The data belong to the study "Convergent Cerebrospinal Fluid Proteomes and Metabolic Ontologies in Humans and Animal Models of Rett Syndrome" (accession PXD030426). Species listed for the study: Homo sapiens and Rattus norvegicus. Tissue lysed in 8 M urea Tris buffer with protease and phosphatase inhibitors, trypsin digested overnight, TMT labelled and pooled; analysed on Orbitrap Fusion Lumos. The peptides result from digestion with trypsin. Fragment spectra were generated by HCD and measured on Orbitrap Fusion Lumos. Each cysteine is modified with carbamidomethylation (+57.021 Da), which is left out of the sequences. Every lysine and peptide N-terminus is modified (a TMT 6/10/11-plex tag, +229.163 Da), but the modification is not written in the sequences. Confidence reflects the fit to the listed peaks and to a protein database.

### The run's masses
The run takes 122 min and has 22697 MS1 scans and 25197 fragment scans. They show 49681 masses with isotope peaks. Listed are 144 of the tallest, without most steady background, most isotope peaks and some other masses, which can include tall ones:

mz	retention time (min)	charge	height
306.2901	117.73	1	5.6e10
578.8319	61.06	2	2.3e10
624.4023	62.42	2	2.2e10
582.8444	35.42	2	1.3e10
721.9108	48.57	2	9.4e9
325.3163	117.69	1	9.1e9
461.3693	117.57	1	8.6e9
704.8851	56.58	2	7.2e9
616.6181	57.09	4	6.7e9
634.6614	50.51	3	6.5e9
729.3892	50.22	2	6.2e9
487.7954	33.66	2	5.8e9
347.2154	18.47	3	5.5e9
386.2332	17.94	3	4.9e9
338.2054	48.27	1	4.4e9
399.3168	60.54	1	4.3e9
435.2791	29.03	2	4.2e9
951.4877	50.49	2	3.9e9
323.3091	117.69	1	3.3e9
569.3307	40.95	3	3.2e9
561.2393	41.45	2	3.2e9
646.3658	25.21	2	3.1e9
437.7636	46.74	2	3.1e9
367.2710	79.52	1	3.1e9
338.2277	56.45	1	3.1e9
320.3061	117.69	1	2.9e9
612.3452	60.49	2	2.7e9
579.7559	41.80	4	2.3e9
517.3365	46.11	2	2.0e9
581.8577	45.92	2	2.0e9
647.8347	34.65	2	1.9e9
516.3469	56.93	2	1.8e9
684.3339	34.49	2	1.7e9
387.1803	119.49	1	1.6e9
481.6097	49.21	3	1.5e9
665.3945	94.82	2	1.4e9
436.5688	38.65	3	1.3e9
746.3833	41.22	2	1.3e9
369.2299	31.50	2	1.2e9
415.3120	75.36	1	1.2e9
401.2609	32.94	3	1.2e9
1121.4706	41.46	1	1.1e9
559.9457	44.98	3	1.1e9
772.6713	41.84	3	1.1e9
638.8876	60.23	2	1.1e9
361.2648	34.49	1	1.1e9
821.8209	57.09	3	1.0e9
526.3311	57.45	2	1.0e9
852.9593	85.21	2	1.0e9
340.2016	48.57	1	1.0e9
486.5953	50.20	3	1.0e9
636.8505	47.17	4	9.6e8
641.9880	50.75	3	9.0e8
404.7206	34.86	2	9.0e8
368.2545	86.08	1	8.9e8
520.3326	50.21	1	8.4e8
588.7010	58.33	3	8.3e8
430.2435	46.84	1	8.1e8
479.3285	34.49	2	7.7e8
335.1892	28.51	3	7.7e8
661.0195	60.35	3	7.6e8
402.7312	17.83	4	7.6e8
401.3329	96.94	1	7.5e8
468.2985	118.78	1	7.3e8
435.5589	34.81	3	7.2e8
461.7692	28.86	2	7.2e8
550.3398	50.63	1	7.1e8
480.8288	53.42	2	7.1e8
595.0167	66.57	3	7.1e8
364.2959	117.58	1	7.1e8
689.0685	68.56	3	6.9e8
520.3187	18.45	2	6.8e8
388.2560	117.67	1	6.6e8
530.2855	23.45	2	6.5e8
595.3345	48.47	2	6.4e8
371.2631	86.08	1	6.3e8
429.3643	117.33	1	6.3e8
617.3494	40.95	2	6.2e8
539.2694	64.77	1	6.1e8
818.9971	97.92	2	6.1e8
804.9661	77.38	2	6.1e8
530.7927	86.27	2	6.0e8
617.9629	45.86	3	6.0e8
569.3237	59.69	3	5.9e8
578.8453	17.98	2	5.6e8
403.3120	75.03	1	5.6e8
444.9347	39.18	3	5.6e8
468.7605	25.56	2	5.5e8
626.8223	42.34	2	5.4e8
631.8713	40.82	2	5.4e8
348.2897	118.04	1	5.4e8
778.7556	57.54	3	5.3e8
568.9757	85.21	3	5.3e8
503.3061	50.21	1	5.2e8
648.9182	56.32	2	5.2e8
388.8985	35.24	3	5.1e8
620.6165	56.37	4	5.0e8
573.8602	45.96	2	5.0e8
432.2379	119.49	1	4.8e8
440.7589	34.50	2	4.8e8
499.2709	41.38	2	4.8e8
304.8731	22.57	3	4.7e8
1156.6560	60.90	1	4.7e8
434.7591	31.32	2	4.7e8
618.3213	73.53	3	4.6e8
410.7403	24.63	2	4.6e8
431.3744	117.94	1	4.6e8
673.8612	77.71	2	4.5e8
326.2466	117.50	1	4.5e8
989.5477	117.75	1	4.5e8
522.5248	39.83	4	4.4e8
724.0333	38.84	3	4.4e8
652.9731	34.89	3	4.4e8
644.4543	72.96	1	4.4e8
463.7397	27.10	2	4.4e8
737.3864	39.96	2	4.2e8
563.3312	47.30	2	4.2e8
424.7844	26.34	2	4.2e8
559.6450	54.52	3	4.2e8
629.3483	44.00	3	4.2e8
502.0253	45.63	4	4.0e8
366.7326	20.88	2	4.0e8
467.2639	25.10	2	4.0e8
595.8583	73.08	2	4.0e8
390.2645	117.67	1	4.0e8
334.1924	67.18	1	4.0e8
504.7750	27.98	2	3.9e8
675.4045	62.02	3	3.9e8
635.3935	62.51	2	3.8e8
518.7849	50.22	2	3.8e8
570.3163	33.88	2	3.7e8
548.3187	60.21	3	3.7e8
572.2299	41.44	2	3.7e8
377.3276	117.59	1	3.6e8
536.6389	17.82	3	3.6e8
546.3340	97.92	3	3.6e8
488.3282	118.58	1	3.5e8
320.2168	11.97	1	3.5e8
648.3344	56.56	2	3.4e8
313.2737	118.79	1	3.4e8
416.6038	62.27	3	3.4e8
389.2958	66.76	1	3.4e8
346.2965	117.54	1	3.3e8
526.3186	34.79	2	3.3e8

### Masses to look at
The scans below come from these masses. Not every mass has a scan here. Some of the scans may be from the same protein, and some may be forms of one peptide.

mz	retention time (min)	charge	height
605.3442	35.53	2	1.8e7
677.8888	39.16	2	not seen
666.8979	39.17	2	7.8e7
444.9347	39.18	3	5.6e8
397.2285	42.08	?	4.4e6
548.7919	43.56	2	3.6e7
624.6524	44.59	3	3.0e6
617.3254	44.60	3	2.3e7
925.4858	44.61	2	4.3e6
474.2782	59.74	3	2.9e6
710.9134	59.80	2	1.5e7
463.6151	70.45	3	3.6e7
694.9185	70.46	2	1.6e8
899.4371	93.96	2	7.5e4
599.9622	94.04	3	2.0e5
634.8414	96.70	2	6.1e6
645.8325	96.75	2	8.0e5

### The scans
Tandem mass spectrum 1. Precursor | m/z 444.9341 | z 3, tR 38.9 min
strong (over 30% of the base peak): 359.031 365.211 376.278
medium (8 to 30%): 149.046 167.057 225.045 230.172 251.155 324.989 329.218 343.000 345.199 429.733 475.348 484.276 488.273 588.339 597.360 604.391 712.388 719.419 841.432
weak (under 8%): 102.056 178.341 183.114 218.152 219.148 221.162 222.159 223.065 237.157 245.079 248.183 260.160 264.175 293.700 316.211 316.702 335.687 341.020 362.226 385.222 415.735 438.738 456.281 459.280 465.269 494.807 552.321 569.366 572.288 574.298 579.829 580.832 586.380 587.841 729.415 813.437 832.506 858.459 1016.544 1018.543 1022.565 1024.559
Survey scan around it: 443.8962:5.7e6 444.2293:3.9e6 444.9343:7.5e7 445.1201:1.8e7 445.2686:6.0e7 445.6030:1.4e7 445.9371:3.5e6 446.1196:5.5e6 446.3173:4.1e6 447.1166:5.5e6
Candidate: DRLDEVK, probability 99%
Protein: Apolipoprotein E (APOE, P02649, Homo sapiens)
Peak identities: 376.28: y1 | 475.35: y2 | 604.39: y3 | 719.42: y4 | 832.51: y5 | 494.81: y6 2+ | 345.20: b1 | 251.16: b2 2+ | 729.42: b4 | 365.21: b4 2+ | 858.46: b5 | 429.73: b5 2+ | 586.38: y3-H2O | 484.28: b2-NH3 | 597.36: b3-NH3 | 712.39: b4-NH3 | 841.43: b5-NH3 | 245.08: int DE | 385.22: int RLD | 102.06: E immonium | 230.17: whole tag

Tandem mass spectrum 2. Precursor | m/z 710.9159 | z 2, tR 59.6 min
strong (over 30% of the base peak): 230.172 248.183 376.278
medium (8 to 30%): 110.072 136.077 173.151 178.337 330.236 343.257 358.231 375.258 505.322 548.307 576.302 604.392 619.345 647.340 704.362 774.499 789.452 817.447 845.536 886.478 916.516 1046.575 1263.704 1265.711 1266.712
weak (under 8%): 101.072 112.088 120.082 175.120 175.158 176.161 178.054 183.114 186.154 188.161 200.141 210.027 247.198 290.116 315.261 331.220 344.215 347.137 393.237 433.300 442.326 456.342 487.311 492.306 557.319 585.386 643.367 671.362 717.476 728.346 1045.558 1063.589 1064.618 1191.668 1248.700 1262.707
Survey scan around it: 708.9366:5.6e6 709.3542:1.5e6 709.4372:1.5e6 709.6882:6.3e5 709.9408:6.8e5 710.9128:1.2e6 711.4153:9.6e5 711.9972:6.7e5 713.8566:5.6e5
Candidate: QW(diox)AGLVEK, probability 90%
Protein: Apolipoprotein E (APOE, P02649, Homo sapiens)
Peak identities: 376.28: y1 | 505.32: y2 | 604.39: y3 | 717.48: y4 | 774.50: y5 | 845.54: y6 | 358.23: b1 | 576.30: b2 | 647.34: b3 | 704.36: b4 | 817.45: b5 | 916.52: b6 | 1045.56: b7 | 487.31: y2-H2O | 1046.58: y7-NH3 | 330.24: a1 | 548.31: a2 | 619.35: a3 | 789.45: a5 | 347.14: int W(diox)AG | 101.07: Q immonium | 230.17: whole tag

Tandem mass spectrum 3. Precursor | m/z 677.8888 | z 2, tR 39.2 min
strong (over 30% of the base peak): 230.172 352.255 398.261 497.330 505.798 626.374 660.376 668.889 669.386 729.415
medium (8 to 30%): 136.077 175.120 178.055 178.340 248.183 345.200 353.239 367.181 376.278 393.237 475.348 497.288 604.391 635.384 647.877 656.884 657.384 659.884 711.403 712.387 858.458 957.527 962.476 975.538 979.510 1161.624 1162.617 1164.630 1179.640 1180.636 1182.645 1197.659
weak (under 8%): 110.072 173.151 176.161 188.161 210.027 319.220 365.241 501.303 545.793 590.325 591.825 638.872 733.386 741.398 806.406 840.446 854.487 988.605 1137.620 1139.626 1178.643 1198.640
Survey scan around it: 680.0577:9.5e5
Relative to scan 1, the neutral mass is about 21.98 Da heavier. Shared peaks include scan 1's b1, b4, y1 and y2. Moved by the same mass, divided by the ion's charge: that scan's y3 to 626.37, y4 to 741.40, y5 to 854.49, y6 2+ to 505.80.
Candidate: DRLDEVK and a sodium ion in place of a proton (+21.982 Da), position not fixed by the fragments, probability 90%
Protein: Apolipoprotein E (APOE, P02649, Homo sapiens)
Peak identities: 376.28: y1 | 475.35: y2 | 626.37: y3 | 741.40: y4 | 854.49: y5 | 505.80: y6 2+ | 345.20: b1 | 501.30: b2 | 729.42: b4 | 979.51: b6 | 497.29: y6-NH3 2+ | 711.40: b4-H2O | 712.39: b4-NH3 | 962.48: b6-NH3 | 668.89: precursor-H2O 2+ | 669.39: precursor-NH3 2+ | 230.17: whole tag

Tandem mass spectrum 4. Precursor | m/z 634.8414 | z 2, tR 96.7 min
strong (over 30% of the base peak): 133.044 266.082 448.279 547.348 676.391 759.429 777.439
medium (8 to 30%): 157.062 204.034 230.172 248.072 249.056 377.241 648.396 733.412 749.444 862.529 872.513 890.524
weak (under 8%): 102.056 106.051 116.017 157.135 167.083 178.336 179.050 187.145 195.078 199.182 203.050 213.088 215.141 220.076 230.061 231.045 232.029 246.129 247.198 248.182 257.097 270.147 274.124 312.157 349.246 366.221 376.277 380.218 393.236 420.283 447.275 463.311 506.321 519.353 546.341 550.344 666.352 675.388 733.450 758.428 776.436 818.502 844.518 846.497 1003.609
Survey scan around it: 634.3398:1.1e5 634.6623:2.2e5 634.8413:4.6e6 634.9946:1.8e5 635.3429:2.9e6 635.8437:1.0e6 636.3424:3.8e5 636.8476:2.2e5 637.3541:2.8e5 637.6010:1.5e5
Candidate: FAVETLICS, probability 99%
Protein: Integral membrane protein 2B (ITM2B, Q9Y287, Homo sapiens)
Peak identities: 106.05: y1 | 266.08: y2 | 377.24: b1 | 448.28: b2 | 547.35: b3 | 676.39: b4 | 777.44: b5 | 890.52: b6 | 1003.61: b7 | 248.07: y2-H2O | 759.43: b5-H2O | 872.51: b6-H2O | 349.25: a1 | 420.28: a2 | 519.35: a3 | 648.40: a4 | 749.44: a5 | 862.53: a6 | 187.15: int TL-CO | 215.14: int TL | 246.13: int IC-CO | 274.12: int IC | 102.06: E immonium | 133.04: C(cam) immonium | 230.17: whole tag

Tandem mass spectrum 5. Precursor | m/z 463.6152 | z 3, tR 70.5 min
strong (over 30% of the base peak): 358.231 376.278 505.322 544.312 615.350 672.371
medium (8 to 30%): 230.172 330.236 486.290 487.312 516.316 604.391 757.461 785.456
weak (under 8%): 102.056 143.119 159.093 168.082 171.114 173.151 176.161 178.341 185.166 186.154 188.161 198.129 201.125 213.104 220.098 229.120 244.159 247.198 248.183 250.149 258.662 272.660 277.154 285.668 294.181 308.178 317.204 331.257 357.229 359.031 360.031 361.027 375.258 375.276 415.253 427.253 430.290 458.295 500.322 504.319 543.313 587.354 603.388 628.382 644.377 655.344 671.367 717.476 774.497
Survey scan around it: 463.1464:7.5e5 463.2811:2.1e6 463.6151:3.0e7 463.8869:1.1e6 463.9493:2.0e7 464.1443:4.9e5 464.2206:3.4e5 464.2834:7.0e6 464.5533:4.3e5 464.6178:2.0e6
Compared with scan 2, the neutral mass is about 31.99 Da lighter. The peaks in common include that scan's b1, y1, y2, y3, y4 and y5. Shifted by that mass: that scan's b2 to 544.31, b3 to 615.35, b4 to 672.37, b5 to 785.46.
Candidate: QWAGLVEK, probability 99%
Protein: Apolipoprotein E (APOE, P02649, Homo sapiens)
Peak identities: 376.28: y1 | 505.32: y2 | 604.39: y3 | 717.48: y4 | 774.50: y5 | 516.32: y7 2+ | 358.23: b1 | 544.31: b2 | 615.35: b3 | 672.37: b4 | 785.46: b5 | 487.31: y2-H2O | 244.16: y2-H2O 2+ | 655.34: b4-NH3 | 330.24: a1 | 587.35: a3 | 644.38: a4 | 757.46: a5 | 143.12: int GL-CO | 171.11: int GL | 201.13: int VE-CO | 229.12: int VE | 102.06: E immonium | 159.09: W immonium | 230.17: whole tag

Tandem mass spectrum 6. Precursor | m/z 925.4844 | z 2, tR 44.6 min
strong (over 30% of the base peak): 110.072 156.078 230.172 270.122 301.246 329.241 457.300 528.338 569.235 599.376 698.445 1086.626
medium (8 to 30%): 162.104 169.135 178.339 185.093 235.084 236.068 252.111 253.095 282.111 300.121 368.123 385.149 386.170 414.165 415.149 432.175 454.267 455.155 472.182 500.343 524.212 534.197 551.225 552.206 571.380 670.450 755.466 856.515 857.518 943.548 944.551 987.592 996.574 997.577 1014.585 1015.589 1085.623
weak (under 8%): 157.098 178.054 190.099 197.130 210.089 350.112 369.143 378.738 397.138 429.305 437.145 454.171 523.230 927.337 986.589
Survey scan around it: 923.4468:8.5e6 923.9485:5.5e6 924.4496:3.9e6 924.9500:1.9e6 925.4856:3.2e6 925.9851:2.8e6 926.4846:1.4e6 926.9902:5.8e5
Candidate: VQAAVGTSAAPVPSDNH, probability 99%
Protein: Apolipoprotein E (APOE, P02649, Homo sapiens)
Peak identities: 156.08: y1 | 270.12: y2 | 385.15: y3 | 472.18: y4 | 569.24: y5 | 329.24: b1 | 457.30: b2 | 528.34: b3 | 599.38: b4 | 698.45: b5 | 755.47: b6 | 856.52: b7 | 943.55: b8 | 1014.59: b9 | 1085.62: b10 | 252.11: y2-H2O | 253.10: y2-NH3 | 368.12: y3-NH3 | 454.17: y4-H2O | 455.16: y4-NH3 | 551.23: y5-H2O | 552.21: y5-NH3 | 996.57: b9-H2O | 301.25: a1 | 429.31: a2 | 500.34: a3 | 571.38: a4 | 670.45: a5 | 986.59: a9 | 157.10: int VG | 169.14: int PV-CO | 185.09: int PS | 197.13: int PV | 282.11: int PSD-H2O | 300.12: int PSD | 414.17: int PSDN | 110.07: H immonium | 230.17: whole tag | 857.52: b7 isotope | 944.55: b8 isotope | 987.59: a9 isotope

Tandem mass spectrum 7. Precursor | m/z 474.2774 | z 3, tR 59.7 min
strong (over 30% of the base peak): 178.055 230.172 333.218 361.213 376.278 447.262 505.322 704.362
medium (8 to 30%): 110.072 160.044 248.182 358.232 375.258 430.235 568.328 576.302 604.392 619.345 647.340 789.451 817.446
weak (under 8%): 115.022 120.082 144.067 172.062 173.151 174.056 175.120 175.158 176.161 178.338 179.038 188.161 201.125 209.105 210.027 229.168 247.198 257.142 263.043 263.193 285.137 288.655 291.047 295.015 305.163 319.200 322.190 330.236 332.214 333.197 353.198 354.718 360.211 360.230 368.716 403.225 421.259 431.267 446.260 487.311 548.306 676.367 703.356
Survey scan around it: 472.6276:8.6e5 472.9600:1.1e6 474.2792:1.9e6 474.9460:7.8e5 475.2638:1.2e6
The same neutral mass as scan 2, in a different charge state and at about the same time. Recurring here: scan 2's b1, b2, b3, b4, b5, y1, y2 and y3.
Candidate: QW(diox)AGLVEK, probability 90%
Protein: Apolipoprotein E (APOE, P02649, Homo sapiens)
Peak identities: 376.28: y1 | 505.32: y2 | 604.39: y3 | 358.23: b1 | 576.30: b2 | 647.34: b3 | 704.36: b4 | 817.45: b5 | 487.31: y2-H2O | 330.24: a1 | 548.31: a2 | 619.35: a3 | 676.37: a4 | 789.45: a5 | 230.17: whole tag

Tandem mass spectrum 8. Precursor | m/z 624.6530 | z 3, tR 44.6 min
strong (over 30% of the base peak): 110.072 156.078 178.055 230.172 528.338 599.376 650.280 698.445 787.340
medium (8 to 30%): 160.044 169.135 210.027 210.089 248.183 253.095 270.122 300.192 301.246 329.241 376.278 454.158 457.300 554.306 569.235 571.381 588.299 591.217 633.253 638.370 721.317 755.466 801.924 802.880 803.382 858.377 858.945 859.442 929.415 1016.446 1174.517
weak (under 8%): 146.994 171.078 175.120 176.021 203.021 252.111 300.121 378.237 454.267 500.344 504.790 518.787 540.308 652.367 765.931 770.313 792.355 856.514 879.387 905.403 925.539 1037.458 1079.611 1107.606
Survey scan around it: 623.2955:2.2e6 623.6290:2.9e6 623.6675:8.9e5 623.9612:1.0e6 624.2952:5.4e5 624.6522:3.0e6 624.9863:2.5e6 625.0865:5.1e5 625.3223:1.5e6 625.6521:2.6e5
Relative to scan 6, the neutral mass is about 21.98 Da heavier. Recurring here: scan 6's b2, b3, b4, b5, b6, b7, y1 and y2. Shifted by that mass: scan 6's y5 to 591.22.
Candidate: VQAAVGTSAAPVPSDNH plus a sodium ion in place of a proton (+21.982 Da), site not determined, probability 90%
Protein: Apolipoprotein E (APOE, P02649, Homo sapiens)
Peak identities: 156.08: y1 | 270.12: y2 | 591.22: y5 | 787.34: y7 | 858.38: y8 | 929.42: y9 | 1016.45: y10 | 1174.52: y12 | 329.24: b1 | 457.30: b2 | 528.34: b3 | 599.38: b4 | 698.45: b5 | 755.47: b6 | 856.51: b7 | 252.11: y2-H2O | 253.10: y2-NH3 | 770.31: y7-NH3 | 925.54: b8-H2O | 301.25: a1 | 500.34: a3 | 571.38: a4 | 110.07: H immonium | 230.17: whole tag

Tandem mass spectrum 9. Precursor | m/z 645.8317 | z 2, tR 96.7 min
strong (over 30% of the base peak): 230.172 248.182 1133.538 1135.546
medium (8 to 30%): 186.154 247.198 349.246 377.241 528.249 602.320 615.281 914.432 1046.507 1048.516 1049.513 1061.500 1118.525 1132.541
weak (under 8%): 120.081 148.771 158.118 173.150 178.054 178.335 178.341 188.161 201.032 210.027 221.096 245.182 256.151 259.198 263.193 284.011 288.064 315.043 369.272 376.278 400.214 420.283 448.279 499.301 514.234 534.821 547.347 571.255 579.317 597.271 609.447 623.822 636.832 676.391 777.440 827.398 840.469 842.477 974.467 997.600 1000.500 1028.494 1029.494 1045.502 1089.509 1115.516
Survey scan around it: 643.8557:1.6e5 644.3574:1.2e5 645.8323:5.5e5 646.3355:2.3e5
Candidate: unknown

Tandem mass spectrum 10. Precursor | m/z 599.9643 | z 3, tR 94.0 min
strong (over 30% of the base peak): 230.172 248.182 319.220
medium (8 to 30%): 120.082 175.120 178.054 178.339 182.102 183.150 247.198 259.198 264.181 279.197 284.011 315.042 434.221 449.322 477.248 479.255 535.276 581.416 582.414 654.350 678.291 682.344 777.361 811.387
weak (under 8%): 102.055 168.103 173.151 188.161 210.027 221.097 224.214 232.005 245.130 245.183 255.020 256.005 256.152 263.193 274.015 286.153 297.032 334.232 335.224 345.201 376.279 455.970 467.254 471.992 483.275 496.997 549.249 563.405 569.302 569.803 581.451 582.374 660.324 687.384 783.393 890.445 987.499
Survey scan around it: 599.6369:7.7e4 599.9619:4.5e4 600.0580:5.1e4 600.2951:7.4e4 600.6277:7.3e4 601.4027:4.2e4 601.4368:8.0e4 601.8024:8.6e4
Candidate: SW(diox)FEPLVEDMQR, probability 90%
Protein: Apolipoprotein E (APOE, P02649, Homo sapiens)
Peak identities: 175.12: y1 | 434.22: y3 | 549.25: y4 | 678.29: y5 | 777.36: y6 | 890.45: y7 | 987.50: y8 | 535.28: b2 | 682.34: b3 | 811.39: b4 | 286.15: y2-NH3 | 654.35: a3 | 783.39: a4 | 102.06: E immonium | 120.08: F immonium | 230.17: whole tag

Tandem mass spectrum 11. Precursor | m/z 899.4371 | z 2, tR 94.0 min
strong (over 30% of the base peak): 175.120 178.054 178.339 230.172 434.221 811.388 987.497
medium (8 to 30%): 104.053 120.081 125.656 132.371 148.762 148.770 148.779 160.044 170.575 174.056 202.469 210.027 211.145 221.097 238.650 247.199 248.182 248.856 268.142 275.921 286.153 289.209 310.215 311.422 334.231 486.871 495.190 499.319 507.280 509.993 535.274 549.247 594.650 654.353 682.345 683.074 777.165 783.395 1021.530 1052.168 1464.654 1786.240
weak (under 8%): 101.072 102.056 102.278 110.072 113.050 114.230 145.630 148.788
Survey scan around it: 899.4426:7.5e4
Same neutral mass as scan 10, at another charge and at about the same time. The peaks in common include scan 10's b2, b3, b4, y1, y3, y4 and y8.
Candidate: SW(diox)FEPLVEDMQR, probability 90%
Protein: Apolipoprotein E (APOE, P02649, Homo sapiens)
Peak identities: 175.12: y1 | 434.22: y3 | 549.25: y4 | 987.50: y8 | 535.27: b2 | 682.35: b3 | 811.39: b4 | 1021.53: b6 | 286.15: y2-NH3 | 1464.65: y11-NH3 | 289.21: a1 | 507.28: a2 | 654.35: a3 | 783.40: a4 | 310.22: int PLV | 495.19: int W(diox)FE | 101.07: Q immonium | 102.06: E immonium | 104.05: M immonium | 120.08: F immonium | 230.17: whole tag

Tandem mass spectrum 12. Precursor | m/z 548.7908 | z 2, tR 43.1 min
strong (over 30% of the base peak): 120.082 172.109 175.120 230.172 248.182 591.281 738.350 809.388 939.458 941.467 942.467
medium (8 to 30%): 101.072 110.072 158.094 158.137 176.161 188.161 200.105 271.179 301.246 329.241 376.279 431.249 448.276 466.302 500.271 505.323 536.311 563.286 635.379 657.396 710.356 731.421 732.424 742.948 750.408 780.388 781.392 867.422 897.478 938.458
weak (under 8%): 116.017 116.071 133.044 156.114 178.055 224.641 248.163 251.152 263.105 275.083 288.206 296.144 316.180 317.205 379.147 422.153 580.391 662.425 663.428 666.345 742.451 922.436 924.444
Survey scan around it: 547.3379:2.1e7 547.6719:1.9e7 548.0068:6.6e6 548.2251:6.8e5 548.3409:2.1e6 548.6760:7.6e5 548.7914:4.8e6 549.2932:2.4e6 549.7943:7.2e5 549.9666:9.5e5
Candidate: SNCFAIR, probability 99%
Protein: Integral membrane protein 2B (ITM2B, Q9Y287, Homo sapiens)
Peak identities: 175.12: y1 | 288.21: y2 | 666.35: y5 | 780.39: y6 | 317.21: b1 | 431.25: b2 | 591.28: b3 | 738.35: b4 | 809.39: b5 | 158.09: y1-NH3 | 271.18: y2-NH3 | 563.29: a3 | 710.36: a4 | 781.39: a5 | 379.15: int CFA | 422.15: int NCF | 120.08: F immonium | 133.04: C(cam) immonium | 230.17: whole tag

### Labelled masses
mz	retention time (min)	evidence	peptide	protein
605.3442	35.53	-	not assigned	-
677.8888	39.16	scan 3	DRLDEVK + a sodium ion in place of a proton (+21.982 Da) (site open)	APOE
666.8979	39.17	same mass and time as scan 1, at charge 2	DRLDEVK	APOE
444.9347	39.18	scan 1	DRLDEVK	APOE
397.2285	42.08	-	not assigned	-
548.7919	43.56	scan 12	SNCFAIR	ITM2B
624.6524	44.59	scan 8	VQAAVGTSAAPVPSDNH, carrying a sodium ion in place of a proton (+21.982 Da) at an undetermined site	APOE
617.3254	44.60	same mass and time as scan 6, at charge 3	VQAAVGTSAAPVPSDNH	APOE
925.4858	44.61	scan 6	VQAAVGTSAAPVPSDNH	APOE
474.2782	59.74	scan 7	QW(diox)AGLVEK	APOE
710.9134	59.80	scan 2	QW(diox)AGLVEK	APOE
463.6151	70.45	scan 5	QWAGLVEK	APOE
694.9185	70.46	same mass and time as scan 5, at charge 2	QWAGLVEK	APOE
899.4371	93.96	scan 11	SW(diox)FEPLVEDMQR	APOE
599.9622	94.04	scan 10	SW(diox)FEPLVEDMQR	APOE
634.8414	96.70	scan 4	FAVETLICS	ITM2B
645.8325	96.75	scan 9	not assigned	-

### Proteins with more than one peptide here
- Scans 1, 2, 3, 5, 6, 7, 8, 10 and 11: 4 peptides of Apolipoprotein E (APOE, P02649, Homo sapiens). These scans cover residues 245-251 and 281-317 of its 317 residues.
- Scans 4 and 12: 2 peptides of Integral membrane protein 2B (ITM2B, Q9Y287, Homo sapiens). These scans cover residues 246-252 and 258-266 of its 266 residues.